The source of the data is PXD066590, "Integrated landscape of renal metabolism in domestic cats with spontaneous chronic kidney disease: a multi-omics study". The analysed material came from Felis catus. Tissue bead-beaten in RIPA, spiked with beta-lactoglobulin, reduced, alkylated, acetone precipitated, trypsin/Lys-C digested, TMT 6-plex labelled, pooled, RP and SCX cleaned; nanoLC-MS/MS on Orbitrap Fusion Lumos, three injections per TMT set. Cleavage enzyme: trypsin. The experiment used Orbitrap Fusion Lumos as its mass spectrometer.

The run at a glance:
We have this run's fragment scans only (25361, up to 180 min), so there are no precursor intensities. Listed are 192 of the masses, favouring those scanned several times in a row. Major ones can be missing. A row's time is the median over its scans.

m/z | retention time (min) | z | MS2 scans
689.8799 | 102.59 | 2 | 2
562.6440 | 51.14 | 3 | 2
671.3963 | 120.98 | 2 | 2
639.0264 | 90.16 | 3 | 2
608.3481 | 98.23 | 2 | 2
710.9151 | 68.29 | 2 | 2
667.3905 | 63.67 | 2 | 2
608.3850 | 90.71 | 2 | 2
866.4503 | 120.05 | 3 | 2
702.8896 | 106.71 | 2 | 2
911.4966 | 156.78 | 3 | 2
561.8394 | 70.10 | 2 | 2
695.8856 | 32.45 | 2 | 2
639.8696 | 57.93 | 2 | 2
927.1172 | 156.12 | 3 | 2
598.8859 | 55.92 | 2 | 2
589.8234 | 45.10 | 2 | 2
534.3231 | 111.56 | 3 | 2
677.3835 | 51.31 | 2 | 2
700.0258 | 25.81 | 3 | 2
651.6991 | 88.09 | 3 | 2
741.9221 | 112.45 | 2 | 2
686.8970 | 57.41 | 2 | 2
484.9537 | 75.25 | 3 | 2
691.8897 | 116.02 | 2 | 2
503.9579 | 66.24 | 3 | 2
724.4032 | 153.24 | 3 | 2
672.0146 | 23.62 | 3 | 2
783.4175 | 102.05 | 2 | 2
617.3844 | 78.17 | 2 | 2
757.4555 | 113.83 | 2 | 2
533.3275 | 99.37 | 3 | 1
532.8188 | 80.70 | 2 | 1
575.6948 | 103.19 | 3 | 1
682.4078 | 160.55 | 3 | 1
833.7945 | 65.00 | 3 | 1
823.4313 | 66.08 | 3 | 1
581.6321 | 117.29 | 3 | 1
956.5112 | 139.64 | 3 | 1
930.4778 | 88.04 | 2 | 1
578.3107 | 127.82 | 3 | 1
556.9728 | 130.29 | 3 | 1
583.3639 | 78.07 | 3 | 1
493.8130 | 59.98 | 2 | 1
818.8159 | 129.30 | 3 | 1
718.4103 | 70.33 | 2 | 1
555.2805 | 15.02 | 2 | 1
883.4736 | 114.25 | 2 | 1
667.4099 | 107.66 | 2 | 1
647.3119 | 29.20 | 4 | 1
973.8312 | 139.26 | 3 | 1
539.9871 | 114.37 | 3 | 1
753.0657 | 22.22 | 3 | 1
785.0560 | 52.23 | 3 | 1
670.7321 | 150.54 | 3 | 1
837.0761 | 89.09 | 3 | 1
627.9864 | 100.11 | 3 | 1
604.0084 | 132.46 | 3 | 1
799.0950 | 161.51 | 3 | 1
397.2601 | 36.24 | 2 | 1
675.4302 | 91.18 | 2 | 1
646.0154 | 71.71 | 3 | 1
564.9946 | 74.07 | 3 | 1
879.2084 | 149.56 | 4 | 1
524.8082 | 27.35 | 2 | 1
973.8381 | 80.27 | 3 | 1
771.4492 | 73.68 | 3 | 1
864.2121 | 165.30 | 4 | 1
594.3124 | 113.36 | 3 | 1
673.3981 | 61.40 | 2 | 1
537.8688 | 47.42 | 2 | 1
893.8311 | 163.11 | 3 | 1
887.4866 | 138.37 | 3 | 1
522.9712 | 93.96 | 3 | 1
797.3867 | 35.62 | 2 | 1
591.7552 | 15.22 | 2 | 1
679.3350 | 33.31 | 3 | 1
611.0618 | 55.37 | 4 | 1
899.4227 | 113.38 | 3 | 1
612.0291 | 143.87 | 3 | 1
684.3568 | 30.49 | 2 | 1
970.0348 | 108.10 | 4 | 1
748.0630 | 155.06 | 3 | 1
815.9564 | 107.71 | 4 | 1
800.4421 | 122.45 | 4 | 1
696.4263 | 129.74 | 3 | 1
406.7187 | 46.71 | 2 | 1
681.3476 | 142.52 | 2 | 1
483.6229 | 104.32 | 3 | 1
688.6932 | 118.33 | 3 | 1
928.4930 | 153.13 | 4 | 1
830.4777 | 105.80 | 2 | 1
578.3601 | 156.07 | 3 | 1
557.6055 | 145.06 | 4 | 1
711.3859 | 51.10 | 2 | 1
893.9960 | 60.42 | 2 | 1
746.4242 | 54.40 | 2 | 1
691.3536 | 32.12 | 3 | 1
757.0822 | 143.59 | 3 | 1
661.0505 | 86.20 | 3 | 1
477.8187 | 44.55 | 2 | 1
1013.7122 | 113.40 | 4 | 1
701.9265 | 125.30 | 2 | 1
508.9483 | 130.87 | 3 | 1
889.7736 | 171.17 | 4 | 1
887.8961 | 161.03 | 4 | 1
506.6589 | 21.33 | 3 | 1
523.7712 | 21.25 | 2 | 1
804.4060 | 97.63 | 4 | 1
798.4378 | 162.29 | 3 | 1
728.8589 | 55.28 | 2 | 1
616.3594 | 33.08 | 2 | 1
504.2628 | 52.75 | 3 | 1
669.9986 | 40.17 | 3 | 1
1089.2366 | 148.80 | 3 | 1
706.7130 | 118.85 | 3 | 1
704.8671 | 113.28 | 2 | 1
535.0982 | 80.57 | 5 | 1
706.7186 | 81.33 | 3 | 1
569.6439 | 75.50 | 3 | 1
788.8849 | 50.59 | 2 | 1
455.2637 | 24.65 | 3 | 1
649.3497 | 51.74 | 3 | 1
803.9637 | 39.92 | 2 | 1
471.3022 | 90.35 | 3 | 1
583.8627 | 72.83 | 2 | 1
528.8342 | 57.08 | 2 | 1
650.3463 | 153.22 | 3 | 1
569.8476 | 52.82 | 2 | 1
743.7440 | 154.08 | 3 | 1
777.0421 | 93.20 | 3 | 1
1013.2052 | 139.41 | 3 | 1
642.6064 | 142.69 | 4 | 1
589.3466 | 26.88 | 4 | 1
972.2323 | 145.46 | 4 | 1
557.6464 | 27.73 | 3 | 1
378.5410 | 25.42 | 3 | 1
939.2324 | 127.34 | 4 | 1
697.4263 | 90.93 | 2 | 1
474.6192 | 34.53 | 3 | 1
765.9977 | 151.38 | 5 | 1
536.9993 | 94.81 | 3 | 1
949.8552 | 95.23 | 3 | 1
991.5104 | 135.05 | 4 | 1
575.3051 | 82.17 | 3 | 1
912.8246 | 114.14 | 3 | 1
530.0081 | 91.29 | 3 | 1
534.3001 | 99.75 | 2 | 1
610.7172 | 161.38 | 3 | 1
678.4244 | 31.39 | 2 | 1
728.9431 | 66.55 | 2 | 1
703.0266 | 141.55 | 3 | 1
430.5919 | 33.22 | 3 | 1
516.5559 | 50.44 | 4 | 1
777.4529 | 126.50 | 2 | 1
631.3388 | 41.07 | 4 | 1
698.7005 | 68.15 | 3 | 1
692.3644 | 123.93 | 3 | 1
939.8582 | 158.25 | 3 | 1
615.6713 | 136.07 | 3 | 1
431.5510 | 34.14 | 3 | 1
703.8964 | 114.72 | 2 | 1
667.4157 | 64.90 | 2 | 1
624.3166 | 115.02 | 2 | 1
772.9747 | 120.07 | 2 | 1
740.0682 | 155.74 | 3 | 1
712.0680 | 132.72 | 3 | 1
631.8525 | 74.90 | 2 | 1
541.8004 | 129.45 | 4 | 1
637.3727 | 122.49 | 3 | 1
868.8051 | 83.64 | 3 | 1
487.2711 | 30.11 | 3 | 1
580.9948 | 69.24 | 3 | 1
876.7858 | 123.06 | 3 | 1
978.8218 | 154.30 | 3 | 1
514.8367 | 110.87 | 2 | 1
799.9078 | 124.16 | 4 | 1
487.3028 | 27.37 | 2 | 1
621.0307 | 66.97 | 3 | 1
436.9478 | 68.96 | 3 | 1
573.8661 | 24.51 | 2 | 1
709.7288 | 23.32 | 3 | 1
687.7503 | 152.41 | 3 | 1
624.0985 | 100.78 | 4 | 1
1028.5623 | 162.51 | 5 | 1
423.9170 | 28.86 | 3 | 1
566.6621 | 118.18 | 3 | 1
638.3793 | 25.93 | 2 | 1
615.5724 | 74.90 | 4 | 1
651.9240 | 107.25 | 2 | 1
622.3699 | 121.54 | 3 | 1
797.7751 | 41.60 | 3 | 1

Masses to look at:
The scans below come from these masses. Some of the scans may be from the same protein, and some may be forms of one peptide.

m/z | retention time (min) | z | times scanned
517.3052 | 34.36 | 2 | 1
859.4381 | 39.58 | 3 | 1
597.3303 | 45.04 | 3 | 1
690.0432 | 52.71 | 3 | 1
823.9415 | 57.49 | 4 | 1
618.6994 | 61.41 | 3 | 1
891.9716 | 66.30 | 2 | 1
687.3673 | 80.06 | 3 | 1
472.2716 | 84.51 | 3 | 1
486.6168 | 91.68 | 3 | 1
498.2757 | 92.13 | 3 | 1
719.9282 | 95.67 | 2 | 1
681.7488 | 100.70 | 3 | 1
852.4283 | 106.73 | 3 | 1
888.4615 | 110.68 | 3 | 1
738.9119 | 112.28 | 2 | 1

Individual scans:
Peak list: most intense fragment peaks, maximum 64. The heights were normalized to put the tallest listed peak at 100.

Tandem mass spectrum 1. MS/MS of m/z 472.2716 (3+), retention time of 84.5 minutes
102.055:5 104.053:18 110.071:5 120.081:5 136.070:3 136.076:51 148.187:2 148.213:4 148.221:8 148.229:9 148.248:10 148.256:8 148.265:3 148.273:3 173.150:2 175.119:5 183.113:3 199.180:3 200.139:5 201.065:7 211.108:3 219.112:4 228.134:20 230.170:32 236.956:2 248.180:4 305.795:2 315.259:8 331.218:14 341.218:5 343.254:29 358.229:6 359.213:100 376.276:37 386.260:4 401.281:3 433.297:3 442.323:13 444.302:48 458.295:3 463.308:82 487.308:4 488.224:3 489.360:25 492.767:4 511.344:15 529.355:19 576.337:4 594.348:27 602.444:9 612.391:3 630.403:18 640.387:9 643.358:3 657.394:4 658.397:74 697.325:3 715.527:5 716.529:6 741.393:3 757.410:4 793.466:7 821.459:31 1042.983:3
Interpreted peaks: 376.276 y1 +K[+229.1629] | 463.308 y2 +S | 594.348 y3 +M | 757.410 y4 +Y | 343.254 b1 +[+229.1629]-L | 442.323 b2 +V | 529.355 b3 +S | 658.397 b4 +E | 821.459 b5 +Y | 576.337 y3-H2O | 511.344 b3-H2O | 640.387 b4-H2O | 315.259 a1 | 630.403 a4 | 793.466 a5 | 102.055 imm. E | 104.053 imm. M | 136.076 imm. Y | 230.170 tag ion
Proposed peptide: [+229.1629]-LVSEYMSK[+229.1629]
Confidence: firm, 99%

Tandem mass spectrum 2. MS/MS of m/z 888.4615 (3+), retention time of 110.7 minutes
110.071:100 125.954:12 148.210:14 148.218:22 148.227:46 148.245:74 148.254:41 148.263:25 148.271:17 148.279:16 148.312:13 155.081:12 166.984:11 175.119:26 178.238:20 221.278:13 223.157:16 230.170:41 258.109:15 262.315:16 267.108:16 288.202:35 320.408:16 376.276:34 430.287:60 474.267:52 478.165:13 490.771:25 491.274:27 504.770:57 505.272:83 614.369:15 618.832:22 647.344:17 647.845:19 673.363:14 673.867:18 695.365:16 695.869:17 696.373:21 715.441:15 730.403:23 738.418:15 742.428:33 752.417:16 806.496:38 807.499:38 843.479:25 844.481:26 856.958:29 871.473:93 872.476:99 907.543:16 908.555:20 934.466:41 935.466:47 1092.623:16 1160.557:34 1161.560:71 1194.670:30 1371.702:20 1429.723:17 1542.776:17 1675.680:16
Interpreted peaks: 175.119 y1 +R | 288.202 y2 +I | 474.267 y4 +GE | 934.466 y8 | 1160.557 y10 +PE | 430.287 b2 +[+229.1629]-VT | 614.369 b4 +PS | 742.428 b5 +Q | 871.473 b6 +E | 504.770 b7++ +H | 695.365 b11++ | 843.479 a6 | 110.071 imm. H | 230.170 tag ion | 505.272 b7++ 13C | 695.869 b11++ 13C | 696.373 b11++ 13C2 | 844.481 a6 13C | 872.476 b6 13C | 935.466 y8 13C | 1161.560 y10 13C
Proposed peptide: [+229.1629]-VTPSQEHLNGPLPEPFTN[+0.9840]GEIR selected as M+1
Confidence: fair, 75%

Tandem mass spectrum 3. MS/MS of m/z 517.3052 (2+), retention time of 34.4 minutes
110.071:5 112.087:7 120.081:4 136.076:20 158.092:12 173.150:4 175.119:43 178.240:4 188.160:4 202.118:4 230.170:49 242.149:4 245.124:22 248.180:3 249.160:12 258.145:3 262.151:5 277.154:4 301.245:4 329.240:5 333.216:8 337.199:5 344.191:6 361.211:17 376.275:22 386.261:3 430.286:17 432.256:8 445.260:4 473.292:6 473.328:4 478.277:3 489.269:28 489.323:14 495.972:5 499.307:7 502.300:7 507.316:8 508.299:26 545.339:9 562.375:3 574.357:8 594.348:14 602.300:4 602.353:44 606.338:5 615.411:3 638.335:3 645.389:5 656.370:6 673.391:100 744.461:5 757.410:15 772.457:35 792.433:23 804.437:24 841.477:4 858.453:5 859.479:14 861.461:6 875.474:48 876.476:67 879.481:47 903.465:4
Interpreted peaks: 175.119 y1 +R | 262.151 y2 +S | 432.256 y4 +AV | 545.339 y5 +L | 337.199 y6++ +Q | 361.211 b1 +[+229.1629]-M | 489.269 b2 +Q | 602.353 b3 +L | 673.391 b4 +A | 772.457 b5 +V | 158.092 y1-NH3 | 245.124 y2-NH3 | 344.191 y3-NH3 | 841.477 b6-H2O | 333.216 a1 | 574.357 a3 | 744.461 a5 | 508.299 prec-H2O++ | 242.149 QL internal | 258.145 AVS internal | 112.087 imm. R-NH3 | 230.170 tag ion
Proposed peptide: [+229.1629]-MQLAVSR
Confidence: firm, 99%

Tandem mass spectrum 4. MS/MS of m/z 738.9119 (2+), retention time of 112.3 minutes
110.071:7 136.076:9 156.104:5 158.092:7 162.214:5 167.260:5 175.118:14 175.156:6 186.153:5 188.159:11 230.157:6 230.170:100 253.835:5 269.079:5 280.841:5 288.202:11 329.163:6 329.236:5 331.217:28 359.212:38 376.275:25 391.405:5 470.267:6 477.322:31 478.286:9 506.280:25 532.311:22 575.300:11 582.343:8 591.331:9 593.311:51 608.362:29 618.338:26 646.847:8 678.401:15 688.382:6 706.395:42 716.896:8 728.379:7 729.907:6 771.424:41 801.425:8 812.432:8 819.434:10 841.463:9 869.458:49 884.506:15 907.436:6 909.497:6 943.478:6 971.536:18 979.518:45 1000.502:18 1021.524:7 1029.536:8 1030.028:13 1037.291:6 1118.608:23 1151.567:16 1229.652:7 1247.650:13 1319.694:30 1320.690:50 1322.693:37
Interpreted peaks: 376.275 y1 +K[+229.1629] | 477.322 y2 +T | 608.362 y3 +M | 771.424 y4 +Y | 884.506 y5 +I | 971.536 y6 +S | 1118.608 y7 +F | 359.212 b1 +[+229.1629]-E | 506.280 b2 +F | 593.311 b3 +S | 706.395 b4 +I | 869.458 b5 +Y | 1000.502 b6 +M | 591.331 y3-NH3 | 575.300 b3-H2O | 688.382 b4-H2O | 331.217 a1 | 478.286 a2 | 678.401 a4 | 841.463 a5 | 729.907 prec-H2O++ | 136.076 imm. Y | 230.170 tag ion
Proposed peptide: [+229.1629]-EFSIYMTK[+229.1629]
Confidence: firm, 99%

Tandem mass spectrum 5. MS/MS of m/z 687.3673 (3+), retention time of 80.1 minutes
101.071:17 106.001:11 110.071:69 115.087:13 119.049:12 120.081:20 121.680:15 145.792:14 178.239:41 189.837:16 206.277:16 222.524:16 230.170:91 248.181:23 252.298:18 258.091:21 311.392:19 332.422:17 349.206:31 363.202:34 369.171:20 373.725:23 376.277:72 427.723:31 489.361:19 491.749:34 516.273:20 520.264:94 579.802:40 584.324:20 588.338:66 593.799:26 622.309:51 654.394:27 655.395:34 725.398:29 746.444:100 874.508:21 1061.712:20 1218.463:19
Interpreted peaks: 376.277 y1 +K[+229.1629] | 489.361 y2 +L | 746.444 y4 +PC[+57.0215] | 373.725 y4++ | 874.508 y6 +GA | 588.338 b4 | 725.398 b5 +H | 363.202 b5++ | 427.723 b6++ +E | 491.749 b7++ +Q | 520.264 b8++ +G | 593.799 b9++ +F | 622.309 b10++ +G | 258.091 PC[+57.0215] internal | 101.071 imm. Q | 110.071 imm. H | 120.081 imm. F | 230.170 tag ion
Proposed peptide: [+229.1629]-MGLGHEQGFGAPC[+57.0215]LK[+229.1629]
Confidence: firm, 99%

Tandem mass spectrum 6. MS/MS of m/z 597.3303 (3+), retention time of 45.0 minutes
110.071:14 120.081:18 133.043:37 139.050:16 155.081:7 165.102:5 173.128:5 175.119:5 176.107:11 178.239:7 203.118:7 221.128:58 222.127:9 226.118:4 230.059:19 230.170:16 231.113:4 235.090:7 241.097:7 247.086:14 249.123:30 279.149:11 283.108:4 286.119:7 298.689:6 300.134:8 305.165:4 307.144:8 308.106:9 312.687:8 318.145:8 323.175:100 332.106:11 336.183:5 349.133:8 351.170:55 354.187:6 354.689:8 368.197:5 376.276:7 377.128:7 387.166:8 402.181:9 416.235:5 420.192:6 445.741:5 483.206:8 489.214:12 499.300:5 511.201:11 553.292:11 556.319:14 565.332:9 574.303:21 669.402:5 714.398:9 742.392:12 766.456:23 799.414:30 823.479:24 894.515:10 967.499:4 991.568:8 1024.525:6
Interpreted peaks: 175.119 y1 +R | 499.300 y5 | 556.319 y6 +G | 669.402 y7 +I | 766.456 y8 +P | 823.479 y9 +G | 894.515 y10 +A | 991.568 y11 +P | 416.235 b2 +[+229.1629]-GE | 574.303 b4 +TG | 742.392 b6 +PA | 799.414 b7 +G | 967.499 b9 +PA | 1024.525 b10 +G | 714.398 a6 | 226.118 GPA internal | 230.170 tag ion
Proposed peptide: [+229.1629]-GETGPAGPAGPIGPVGAR
Confidence: firm, 99%

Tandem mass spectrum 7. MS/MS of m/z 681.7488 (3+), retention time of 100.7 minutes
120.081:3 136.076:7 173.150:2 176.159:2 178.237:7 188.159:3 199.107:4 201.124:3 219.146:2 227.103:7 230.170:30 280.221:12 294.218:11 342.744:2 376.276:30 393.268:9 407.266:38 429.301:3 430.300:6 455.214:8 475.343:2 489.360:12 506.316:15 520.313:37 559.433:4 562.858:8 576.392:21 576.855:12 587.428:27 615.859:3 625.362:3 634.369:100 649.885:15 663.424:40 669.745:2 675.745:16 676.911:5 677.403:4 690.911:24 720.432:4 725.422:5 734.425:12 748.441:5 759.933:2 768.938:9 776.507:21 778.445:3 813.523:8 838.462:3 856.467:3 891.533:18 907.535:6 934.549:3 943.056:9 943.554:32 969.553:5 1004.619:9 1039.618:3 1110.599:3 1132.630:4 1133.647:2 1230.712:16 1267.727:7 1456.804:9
Interpreted peaks: 376.276 y1 +K[+229.1629] | 489.360 y2 +I | 576.392 y3 +S | 663.424 y4 +S | 776.507 y5 +L | 891.533 y6 +D | 1004.619 y7 +L | 1230.712 y9 +PE | 615.859 y9++ | 1456.804 y11 +PE | 587.428 b1 +[+229.1629]-K[+229.1629] | 294.218 b1++ | 342.744 b2++ +P | 813.523 b3 +E | 407.266 b3++ | 1039.618 b5 +PE | 520.313 b5++ | 576.855 b6++ +L | 1267.727 b7 +D | 634.369 b7++ | 690.911 b8++ +L | 734.425 b9++ +S | 625.362 b7-H2O++ | 725.422 b9-H2O++ | 768.938 b10-H2O++ | 559.433 a1 | 675.745 prec-H2O+++ | 199.107 PE-CO internal | 201.124 LS internal | 227.103 PE internal | 455.214 PELD internal | 230.170 tag ion
Proposed peptide: [+229.1629]-K[+229.1629]PEPELDLSSIK[+229.1629]
Confidence: firm, 99%

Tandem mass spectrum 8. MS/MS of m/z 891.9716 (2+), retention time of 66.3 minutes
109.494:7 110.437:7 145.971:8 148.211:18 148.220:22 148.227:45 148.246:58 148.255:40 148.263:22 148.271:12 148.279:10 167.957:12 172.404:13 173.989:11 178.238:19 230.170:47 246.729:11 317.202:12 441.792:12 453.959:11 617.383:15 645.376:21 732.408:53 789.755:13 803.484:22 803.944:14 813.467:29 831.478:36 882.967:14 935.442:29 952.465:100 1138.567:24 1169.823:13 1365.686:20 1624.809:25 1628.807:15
Interpreted peaks: 952.465 y10 | 1138.567 y12 +SV | 1365.686 y15 +GGI | 317.202 b1 +[+229.1629]-S | 645.376 b5 | 732.408 b6 +S | 831.478 b7 +V | 935.442 y10-NH3 | 813.467 b7-H2O | 617.383 a5 | 803.484 a7 | 882.967 prec-H2O++ | 230.170 tag ion
Proposed peptide: [+229.1629]-STGGISVPGPMGPSGPR
Confidence: good, 90%

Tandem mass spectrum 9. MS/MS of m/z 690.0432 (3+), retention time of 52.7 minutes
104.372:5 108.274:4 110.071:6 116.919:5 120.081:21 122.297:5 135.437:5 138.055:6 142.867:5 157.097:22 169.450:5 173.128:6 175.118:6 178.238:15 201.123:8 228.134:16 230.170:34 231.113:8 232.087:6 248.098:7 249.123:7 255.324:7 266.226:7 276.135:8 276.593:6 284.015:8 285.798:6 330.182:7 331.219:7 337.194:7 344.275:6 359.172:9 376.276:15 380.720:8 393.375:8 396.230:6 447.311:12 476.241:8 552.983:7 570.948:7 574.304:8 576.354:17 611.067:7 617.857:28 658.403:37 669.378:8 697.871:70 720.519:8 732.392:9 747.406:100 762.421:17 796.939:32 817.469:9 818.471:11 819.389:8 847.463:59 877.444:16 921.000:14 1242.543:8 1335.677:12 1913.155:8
Interpreted peaks: 376.276 y1 +K[+229.1629] | 447.311 y2 +A | 576.354 y3 +E | 762.421 y5 +AD | 877.444 y6 +D | 617.857 y7++ +K[+229.1629] | 697.871 y8++ +C[+57.0215] | 747.406 y9++ +V | 796.939 y10++ +V | 847.463 y11++ +T | 921.000 y12++ +F | 157.097 b2 +VG | 228.134 b3 +A | 337.194 y4-H2O++ | 173.128 TV-CO internal | 201.123 TV internal | 231.113 FT-H2O internal | 249.123 FT internal | 276.135 GAF internal | 359.172 VVC[+57.0215] internal | 732.392 VC[+57.0215]K[+229.1629]D internal | 120.081 imm. F | 230.170 tag ion
Proposed peptide: VGAFTVVC[+57.0215]K[+229.1629]DADEAK[+229.1629]
Confidence: firm, 99%

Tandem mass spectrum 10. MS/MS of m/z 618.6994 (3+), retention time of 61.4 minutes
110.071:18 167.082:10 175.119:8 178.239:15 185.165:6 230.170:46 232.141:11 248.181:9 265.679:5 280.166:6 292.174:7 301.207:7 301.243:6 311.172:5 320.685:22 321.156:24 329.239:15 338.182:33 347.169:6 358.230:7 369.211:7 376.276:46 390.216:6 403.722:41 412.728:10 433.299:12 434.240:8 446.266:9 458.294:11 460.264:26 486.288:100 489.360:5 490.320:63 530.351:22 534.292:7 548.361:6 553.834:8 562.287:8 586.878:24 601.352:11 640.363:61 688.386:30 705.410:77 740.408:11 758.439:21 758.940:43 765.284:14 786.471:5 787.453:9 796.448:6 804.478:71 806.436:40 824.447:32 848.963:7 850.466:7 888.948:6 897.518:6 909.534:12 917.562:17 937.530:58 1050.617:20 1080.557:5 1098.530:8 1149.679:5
Interpreted peaks: 376.276 y1 +K[+229.1629] | 490.320 y2 +N | 705.410 y4 +SQ | 804.478 y5 +V | 917.562 y6 +I | 301.207 b1 +[+229.1629]-A | 358.230 b2 +G | 486.288 b3 +Q | 640.363 b5 +PG | 824.447 b7 +PS | 937.530 b8 +L | 1050.617 b9 +I | 1149.679 b10 +V | 601.352 y3-NH3 | 688.386 y4-NH3 | 786.471 y5-H2O | 787.453 y5-NH3 | 806.436 b7-H2O | 458.294 a3 | 796.448 a7 | 909.534 a8 | 230.170 tag ion
Proposed peptide: [+229.1629]-AGQPGPSLIVSQNK[+229.1629]
Confidence: firm, 99%

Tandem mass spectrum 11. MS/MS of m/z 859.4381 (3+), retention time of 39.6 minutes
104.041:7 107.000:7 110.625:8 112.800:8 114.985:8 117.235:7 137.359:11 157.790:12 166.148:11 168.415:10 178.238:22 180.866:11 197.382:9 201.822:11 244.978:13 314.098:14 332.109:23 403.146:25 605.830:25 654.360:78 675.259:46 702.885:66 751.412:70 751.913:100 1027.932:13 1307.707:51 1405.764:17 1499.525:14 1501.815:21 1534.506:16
Interpreted peaks: 605.830 y8++ | 1307.707 y9 +P | 654.360 y9++ | 702.885 y10++ +P | 1501.815 y11 +P | 751.412 y11++ | 332.109 b3 +[+42.0106]-SSD | 403.146 b4 +A | 675.259 b7 +SQG | 314.098 b3-H2O | 751.913 y11++ 13C
Proposed peptide: [+42.0106]-SSDASQGVVTTPPPPSMPHK[+229.1629]ER
Confidence: good, 90%

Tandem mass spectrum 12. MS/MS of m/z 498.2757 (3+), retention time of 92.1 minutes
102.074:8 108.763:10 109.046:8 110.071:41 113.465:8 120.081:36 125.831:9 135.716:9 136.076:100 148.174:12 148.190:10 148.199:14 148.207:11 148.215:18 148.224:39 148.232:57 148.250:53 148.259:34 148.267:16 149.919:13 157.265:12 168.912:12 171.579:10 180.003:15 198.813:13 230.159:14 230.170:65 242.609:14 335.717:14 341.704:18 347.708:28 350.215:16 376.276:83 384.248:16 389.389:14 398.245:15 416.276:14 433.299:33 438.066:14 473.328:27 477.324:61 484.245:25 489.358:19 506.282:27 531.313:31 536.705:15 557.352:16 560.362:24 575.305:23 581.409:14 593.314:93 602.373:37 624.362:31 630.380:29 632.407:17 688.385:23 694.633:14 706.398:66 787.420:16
Compared with scan 4, the neutral mass is about 16.00 Da heavier. Recurring here: that scan's b2, b3, b4, y1 and y2. Moved by the same mass: scan 4's y3 to 624.362, y4 to 787.420.
Interpreted peaks: 376.276 y1 +K[+229.1629] | 477.324 y2 +T | 624.362 y3 +M[+15.9949] | 787.420 y4 +Y | 506.282 b2 +[+229.1629]-EF | 593.314 b3 +S | 706.398 b4 +I | 230.159 y2-H2O++ | 560.362 y3-CH4SO | 575.305 b3-H2O | 688.385 b4-H2O | 120.081 imm. F | 136.076 imm. Y | 230.170 tag ion
Proposed peptide: [+229.1629]-EFSIYM[+15.9949]TK[+229.1629]
Confidence: firm, 99%

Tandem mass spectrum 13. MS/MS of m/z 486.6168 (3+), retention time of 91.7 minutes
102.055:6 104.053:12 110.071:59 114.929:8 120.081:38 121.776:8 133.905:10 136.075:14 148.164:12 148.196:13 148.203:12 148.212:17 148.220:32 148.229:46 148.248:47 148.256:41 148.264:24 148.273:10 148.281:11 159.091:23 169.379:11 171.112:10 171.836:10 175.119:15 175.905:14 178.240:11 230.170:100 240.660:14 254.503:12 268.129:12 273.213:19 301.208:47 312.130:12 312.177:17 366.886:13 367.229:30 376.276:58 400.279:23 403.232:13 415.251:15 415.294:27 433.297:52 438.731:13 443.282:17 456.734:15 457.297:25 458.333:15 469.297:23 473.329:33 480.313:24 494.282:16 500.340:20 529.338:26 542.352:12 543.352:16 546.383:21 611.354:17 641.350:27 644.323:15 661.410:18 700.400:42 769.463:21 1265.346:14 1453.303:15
Interpreted peaks: 376.276 y1 +K[+229.1629] | 433.297 y2 +G | 546.383 y3 +L | 661.410 y4 +D | 367.229 b1 +[+229.1629]-H | 480.313 b2 +L | 240.660 b2++ | 611.354 b3 +M | 456.734 b5++ +WD | 104.053 imm. M | 110.071 imm. H | 159.091 imm. W | 230.170 tag ion
Proposed peptide: [+229.1629]-HLMWDLGK[+229.1629]
Confidence: firm, 99%

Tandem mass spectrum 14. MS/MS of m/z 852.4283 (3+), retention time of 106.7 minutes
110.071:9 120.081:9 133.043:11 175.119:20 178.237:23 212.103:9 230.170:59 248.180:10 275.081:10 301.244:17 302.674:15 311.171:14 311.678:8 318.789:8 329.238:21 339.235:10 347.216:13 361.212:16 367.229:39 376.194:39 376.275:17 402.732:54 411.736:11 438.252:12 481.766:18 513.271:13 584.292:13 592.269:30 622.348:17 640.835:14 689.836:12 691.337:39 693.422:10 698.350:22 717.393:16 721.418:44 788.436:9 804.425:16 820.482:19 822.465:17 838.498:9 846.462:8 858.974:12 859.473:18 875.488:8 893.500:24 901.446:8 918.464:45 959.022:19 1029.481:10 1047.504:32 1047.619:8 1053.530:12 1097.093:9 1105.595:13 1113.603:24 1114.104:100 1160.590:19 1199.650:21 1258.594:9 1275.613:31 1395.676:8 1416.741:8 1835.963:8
Interpreted peaks: 175.119 y1 +R | 376.194 y3 +SN | 592.269 y5 +TD | 691.337 y6 +V | 804.425 y7 +L | 918.464 y8 +N | 1047.504 y9 +E | 1160.590 y10 +L | 1275.613 y11 +D | 367.229 b1 +[+229.1629]-H | 622.348 b4 +PSA | 311.678 b4++ | 721.418 b5 +V | 361.212 b5++ | 822.465 b6 +T | 411.736 b6++ | 893.500 b7 +A | 1053.530 b8 +C[+57.0215] | 584.292 b9++ +N | 640.835 b10++ +L | 1395.676 b11 +D | 698.350 b11++ | 901.446 y8-NH3 | 1258.594 y11-NH3 | 302.674 b4-H2O++ | 402.732 b6-H2O++ | 875.488 b7-H2O | 438.252 b7-H2O++ | 689.836 b11-NH3++ | 339.235 a1 | 693.422 a5 | 275.081 C[+57.0215]N internal | 110.071 imm. H | 133.043 imm. C(cam) | 230.170 tag ion
Proposed peptide: [+229.1629]-HPSAVTAC[+57.0215]NLDLENLVTDSNR
Confidence: firm, 99%

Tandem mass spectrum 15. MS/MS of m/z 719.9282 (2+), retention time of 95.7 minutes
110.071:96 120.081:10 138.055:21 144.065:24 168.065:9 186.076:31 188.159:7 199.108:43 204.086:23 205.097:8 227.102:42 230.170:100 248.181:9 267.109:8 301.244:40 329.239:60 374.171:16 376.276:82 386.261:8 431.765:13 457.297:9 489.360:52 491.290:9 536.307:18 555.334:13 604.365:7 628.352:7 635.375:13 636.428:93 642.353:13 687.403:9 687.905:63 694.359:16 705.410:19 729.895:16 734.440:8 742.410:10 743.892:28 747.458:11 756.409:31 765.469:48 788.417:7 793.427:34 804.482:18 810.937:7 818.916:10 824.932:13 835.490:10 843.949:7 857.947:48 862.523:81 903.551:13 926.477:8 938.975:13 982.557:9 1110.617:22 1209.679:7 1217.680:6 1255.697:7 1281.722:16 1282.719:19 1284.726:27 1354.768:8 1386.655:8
Interpreted peaks: 376.276 y1 +K[+229.1629] | 536.307 y2 +C[+57.0215] | 635.375 y3 +V | 734.440 y4 +V | 835.490 y5 +T | 982.557 y6 +F | 1110.617 y8 +GA | 329.239 b1 +[+229.1629]-V | 386.261 b2 +G | 457.297 b3 +A | 604.365 b4 +F | 705.410 b5 +T | 804.482 b6 +V | 903.551 b7 +V | 687.403 b5-H2O | 301.244 a1 | 120.081 imm. F | 230.170 tag ion
Proposed peptide: [+229.1629]-VGAFTVVC[+57.0215]K[+229.1629]
Confidence: firm, 99%

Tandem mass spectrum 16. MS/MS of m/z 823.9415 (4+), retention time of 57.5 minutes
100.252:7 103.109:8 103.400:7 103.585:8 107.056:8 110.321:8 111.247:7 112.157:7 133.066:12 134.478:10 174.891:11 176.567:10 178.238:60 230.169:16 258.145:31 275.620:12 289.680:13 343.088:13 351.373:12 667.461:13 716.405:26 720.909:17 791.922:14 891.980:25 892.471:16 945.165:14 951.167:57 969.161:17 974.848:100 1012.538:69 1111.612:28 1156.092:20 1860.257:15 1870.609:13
Interpreted peaks: 716.405 y6 | 720.909 y10++ | 891.980 y13++ +NVE | 1156.092 y18++ | 951.167 y23+++ | 974.848 y24+++ +A | 1012.538 y25+++ +L | 258.145 b3 +SGL | 1111.612 b11 | 945.165 b24+++ | 230.169 tag ion
Proposed peptide: SGLLAGDRLVEVNGENVEK[+229.1629]ETHQQVVSR
Confidence: good, 90%

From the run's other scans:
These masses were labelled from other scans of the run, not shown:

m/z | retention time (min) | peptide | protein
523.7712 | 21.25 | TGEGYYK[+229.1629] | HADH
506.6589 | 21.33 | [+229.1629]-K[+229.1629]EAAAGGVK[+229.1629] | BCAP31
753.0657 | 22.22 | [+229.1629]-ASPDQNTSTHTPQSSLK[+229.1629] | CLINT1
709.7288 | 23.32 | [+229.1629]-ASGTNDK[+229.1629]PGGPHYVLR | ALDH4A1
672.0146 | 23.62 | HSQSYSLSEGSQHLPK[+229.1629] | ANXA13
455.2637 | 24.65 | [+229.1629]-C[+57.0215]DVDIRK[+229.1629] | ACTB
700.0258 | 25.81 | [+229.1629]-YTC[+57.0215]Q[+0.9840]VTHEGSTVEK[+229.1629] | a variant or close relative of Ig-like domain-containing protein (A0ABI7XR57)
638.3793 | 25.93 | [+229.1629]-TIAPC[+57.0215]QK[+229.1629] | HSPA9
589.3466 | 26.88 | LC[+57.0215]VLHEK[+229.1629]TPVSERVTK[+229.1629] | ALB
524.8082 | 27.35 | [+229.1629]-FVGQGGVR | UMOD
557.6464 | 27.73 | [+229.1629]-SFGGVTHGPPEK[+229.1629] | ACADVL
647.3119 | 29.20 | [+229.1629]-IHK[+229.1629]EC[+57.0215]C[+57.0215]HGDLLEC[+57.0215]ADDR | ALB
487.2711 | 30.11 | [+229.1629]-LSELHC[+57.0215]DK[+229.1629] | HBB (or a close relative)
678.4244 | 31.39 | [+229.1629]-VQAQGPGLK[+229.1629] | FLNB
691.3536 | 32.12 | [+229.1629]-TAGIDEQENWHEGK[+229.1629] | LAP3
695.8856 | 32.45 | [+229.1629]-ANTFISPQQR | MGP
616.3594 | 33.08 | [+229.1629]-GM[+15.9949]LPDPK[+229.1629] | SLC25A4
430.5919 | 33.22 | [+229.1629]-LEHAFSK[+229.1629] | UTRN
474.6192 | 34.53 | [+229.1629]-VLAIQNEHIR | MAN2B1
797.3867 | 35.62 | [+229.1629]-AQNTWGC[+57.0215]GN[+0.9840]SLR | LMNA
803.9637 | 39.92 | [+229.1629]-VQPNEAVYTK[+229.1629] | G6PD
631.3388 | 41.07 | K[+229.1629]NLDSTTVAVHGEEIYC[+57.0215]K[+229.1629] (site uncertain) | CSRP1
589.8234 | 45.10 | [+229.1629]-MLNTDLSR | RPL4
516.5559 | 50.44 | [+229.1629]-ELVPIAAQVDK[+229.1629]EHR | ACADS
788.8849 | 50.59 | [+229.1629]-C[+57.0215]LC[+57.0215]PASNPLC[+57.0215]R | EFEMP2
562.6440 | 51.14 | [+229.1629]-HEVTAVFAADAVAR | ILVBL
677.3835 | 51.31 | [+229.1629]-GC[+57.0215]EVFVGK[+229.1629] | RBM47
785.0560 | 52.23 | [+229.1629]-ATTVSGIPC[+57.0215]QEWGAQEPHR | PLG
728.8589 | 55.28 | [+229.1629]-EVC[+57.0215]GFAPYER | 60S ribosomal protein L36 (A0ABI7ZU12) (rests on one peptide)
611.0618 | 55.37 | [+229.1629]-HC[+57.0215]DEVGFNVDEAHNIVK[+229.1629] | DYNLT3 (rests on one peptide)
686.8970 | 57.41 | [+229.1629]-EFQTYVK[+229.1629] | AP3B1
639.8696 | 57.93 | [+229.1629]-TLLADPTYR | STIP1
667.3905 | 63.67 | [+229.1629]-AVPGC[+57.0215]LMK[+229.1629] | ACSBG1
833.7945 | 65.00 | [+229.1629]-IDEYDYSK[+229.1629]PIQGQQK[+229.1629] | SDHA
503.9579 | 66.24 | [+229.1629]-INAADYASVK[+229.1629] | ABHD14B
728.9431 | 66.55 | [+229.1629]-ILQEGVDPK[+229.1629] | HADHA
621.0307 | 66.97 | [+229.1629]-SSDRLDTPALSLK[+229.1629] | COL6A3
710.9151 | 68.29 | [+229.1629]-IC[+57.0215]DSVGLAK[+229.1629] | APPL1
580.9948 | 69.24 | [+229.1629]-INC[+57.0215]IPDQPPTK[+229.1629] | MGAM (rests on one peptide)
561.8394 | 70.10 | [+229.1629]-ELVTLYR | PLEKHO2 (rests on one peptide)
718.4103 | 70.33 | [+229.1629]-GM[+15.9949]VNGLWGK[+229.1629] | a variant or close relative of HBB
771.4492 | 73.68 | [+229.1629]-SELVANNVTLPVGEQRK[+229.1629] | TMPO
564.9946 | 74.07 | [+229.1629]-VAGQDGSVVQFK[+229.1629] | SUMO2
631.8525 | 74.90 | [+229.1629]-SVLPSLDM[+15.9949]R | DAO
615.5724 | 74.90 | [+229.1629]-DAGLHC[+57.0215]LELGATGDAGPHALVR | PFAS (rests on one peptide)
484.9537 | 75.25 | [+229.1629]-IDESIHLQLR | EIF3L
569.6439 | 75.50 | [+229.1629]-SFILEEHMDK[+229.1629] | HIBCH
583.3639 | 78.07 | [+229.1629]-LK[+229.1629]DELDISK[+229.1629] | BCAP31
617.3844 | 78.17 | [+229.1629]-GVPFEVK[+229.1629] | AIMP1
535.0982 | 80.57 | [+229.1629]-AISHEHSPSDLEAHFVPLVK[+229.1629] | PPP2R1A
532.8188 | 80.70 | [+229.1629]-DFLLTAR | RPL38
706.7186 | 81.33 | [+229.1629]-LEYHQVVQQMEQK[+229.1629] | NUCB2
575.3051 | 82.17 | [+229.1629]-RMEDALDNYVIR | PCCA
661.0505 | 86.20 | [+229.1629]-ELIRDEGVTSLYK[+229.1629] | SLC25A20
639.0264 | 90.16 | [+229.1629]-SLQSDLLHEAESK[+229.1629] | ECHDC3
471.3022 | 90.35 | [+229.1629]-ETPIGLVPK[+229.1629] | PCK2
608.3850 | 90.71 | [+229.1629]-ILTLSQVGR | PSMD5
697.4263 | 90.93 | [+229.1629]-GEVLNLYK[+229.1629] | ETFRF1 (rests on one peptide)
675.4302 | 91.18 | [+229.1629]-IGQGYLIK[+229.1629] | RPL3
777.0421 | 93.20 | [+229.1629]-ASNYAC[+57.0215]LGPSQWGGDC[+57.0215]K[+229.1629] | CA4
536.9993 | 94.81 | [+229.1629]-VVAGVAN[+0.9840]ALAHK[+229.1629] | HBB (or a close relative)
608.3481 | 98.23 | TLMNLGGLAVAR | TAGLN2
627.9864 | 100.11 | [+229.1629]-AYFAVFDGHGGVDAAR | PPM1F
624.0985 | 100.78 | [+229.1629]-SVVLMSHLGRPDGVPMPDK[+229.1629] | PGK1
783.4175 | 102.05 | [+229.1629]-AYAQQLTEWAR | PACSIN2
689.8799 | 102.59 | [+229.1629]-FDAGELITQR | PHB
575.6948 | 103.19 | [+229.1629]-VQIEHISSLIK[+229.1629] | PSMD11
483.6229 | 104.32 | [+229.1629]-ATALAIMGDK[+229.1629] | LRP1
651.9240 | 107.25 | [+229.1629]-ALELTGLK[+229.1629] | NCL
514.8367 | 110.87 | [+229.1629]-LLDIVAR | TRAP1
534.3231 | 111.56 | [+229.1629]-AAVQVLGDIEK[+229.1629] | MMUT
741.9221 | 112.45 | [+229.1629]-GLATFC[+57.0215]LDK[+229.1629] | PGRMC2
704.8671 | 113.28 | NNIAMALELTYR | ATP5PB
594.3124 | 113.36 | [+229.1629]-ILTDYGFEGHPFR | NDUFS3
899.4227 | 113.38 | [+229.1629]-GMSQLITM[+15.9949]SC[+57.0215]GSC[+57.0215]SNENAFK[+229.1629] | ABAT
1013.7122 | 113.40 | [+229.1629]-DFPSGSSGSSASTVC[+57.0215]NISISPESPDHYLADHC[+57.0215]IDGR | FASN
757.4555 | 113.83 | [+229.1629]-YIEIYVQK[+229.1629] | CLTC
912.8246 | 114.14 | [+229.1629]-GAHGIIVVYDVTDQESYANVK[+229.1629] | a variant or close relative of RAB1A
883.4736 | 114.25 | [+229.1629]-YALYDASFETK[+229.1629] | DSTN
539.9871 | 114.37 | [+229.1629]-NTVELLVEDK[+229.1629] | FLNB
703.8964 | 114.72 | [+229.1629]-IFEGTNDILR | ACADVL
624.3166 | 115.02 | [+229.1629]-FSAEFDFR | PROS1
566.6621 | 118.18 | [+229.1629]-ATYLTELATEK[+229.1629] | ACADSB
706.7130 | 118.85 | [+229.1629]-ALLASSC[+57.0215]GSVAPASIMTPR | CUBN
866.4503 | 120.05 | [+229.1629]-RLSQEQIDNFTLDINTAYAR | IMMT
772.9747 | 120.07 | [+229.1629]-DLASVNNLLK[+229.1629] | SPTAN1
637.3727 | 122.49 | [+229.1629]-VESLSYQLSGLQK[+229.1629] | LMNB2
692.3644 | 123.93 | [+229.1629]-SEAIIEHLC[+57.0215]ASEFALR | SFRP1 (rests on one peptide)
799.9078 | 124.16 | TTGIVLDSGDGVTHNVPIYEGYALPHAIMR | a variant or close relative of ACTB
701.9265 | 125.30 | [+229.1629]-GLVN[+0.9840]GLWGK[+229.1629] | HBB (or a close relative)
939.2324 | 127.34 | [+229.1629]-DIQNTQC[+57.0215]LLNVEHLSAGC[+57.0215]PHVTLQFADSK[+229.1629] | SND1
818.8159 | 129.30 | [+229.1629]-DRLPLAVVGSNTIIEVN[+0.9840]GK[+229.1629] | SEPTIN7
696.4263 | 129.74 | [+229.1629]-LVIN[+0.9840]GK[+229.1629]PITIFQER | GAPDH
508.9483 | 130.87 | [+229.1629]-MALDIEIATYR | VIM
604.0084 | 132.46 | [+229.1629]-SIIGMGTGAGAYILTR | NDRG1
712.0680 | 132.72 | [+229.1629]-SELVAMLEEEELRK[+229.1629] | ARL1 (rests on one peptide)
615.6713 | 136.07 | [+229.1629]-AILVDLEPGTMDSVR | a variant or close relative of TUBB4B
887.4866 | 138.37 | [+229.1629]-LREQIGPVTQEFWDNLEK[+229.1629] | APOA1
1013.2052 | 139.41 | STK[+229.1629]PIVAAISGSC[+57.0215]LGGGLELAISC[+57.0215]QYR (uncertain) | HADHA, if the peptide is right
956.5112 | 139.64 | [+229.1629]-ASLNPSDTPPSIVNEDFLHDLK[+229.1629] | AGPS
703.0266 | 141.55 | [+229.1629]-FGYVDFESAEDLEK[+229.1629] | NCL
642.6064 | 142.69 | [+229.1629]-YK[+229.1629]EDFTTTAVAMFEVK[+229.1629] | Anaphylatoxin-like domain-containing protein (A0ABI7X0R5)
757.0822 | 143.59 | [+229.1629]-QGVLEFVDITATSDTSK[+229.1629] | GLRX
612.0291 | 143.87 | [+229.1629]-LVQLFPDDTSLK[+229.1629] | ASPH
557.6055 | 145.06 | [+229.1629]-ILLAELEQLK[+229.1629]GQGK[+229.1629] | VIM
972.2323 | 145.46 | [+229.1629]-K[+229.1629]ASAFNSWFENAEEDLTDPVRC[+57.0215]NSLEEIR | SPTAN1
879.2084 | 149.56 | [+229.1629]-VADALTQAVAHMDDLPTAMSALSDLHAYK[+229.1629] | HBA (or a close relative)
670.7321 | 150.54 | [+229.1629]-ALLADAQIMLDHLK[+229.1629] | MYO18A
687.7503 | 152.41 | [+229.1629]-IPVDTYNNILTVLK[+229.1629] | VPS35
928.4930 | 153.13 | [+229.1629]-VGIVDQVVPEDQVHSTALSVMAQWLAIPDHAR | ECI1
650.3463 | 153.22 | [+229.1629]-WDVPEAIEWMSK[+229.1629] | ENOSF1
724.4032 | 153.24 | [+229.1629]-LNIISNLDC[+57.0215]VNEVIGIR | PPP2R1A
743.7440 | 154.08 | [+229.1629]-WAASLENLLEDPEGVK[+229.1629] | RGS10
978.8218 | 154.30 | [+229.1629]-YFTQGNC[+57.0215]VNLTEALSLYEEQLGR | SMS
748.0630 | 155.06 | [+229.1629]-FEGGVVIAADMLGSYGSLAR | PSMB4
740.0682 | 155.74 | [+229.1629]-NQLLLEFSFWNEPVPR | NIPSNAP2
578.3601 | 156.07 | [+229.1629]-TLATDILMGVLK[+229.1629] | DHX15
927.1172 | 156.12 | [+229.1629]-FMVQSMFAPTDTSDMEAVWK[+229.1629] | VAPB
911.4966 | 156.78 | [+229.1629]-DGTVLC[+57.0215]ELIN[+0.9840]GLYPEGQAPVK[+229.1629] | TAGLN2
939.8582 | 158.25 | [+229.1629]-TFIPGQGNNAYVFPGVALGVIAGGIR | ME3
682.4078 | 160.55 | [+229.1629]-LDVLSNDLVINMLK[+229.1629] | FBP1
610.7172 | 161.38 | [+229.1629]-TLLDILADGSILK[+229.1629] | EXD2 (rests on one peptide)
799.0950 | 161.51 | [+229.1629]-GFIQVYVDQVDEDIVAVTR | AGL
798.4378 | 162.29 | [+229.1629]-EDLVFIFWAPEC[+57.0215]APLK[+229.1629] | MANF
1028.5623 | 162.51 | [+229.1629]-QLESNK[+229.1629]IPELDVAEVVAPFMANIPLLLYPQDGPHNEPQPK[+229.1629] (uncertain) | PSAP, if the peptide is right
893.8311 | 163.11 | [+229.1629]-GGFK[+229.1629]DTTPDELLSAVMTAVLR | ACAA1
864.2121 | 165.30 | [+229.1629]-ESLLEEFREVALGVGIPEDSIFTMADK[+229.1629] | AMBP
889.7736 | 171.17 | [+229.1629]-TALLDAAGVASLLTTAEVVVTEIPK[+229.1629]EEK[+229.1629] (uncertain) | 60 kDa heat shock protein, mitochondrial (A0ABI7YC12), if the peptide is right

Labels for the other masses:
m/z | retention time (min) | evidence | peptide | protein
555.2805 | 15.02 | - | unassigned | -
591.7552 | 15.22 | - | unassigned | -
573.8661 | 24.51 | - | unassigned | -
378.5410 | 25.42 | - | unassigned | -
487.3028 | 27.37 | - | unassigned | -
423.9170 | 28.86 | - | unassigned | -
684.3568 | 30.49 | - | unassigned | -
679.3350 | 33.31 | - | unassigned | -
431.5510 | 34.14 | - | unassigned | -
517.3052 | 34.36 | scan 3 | [+229.1629]-MQLAVSR | PLVAP
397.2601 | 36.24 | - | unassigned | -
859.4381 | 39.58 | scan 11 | [+42.0106]-SSDASQGVVTTPPPPSMPHK[+229.1629]ER | ADD3
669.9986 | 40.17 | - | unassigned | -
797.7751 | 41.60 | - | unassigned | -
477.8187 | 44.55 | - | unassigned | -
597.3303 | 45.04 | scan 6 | [+229.1629]-GETGPAGPAGPIGPVGAR | COL1A1
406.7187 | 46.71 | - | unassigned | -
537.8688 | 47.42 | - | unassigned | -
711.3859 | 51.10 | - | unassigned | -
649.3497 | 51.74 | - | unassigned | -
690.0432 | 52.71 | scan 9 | VGAFTVVC[+57.0215]K[+229.1629]DADEAK[+229.1629] | GOT2
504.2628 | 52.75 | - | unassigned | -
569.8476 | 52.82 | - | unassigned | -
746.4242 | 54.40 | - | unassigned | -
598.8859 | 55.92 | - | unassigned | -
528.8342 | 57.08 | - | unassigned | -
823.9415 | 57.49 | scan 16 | SGLLAGDRLVEVNGENVEK[+229.1629]ETHQQVVSR | SLC9A3R1
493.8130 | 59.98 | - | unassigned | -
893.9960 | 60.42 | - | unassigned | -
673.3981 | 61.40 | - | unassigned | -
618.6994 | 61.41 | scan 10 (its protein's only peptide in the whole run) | [+229.1629]-AGQPGPSLIVSQNK[+229.1629] | SLC16A4 (rests on one peptide)
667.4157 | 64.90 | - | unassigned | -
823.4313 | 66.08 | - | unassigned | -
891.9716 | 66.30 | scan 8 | [+229.1629]-STGGISVPGPMGPSGPR | COL1A1
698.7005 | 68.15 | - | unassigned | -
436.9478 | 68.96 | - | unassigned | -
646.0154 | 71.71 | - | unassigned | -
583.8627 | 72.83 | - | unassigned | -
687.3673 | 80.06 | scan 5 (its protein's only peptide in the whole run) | [+229.1629]-MGLGHEQGFGAPC[+57.0215]LK[+229.1629] | TES (rests on one peptide)
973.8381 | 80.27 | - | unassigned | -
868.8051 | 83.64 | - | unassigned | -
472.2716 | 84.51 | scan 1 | [+229.1629]-LVSEYMSK[+229.1629] | ADH5
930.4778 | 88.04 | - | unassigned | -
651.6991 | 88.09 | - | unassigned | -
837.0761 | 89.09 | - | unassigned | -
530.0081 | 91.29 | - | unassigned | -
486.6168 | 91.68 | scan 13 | [+229.1629]-HLMWDLGK[+229.1629] | SDHC
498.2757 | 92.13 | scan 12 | [+229.1629]-EFSIYM[+15.9949]TK[+229.1629] | GOT2
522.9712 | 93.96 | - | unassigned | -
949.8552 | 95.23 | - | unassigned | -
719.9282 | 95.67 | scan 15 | [+229.1629]-VGAFTVVC[+57.0215]K[+229.1629] | GOT2
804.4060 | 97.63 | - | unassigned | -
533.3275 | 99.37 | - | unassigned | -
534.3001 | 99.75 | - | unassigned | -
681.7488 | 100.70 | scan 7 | [+229.1629]-K[+229.1629]PEPELDLSSIK[+229.1629] | CAST
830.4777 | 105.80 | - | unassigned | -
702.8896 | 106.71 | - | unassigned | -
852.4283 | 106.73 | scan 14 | [+229.1629]-HPSAVTAC[+57.0215]NLDLENLVTDSNR | COPG1
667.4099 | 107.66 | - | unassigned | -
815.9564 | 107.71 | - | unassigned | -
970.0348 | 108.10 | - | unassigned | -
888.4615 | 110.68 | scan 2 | [+229.1629]-VTPSQEHLNGPLPEPFTN[+0.9840]GEIR selected as M+1 (uncertain) | SLC9A3R1, if the peptide is right
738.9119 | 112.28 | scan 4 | [+229.1629]-EFSIYMTK[+229.1629] | GOT2
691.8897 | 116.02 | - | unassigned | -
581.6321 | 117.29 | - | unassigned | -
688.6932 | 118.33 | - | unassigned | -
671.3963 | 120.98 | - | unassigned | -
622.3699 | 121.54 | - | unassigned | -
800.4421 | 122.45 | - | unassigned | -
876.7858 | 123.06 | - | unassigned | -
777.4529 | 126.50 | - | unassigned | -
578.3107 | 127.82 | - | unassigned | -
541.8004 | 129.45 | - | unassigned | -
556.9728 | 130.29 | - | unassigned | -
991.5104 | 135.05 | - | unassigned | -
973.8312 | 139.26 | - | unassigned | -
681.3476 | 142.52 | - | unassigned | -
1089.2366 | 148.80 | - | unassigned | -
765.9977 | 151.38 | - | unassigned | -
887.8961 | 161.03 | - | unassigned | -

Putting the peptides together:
- Scans 4, 9, 12 and 15: 3 peptides of Aspartate aminotransferase (GOT2, A0ABI7W0V2). These scans cover residues 245-259 and 354-361 of its 387 residues.
- Scans 6 and 8: 2 peptides of Collagen type I alpha 1 chain (COL1A1, A0ABI7YWL3). These scans cover residues 168-184 and 1064-1081 of its 1461 residues.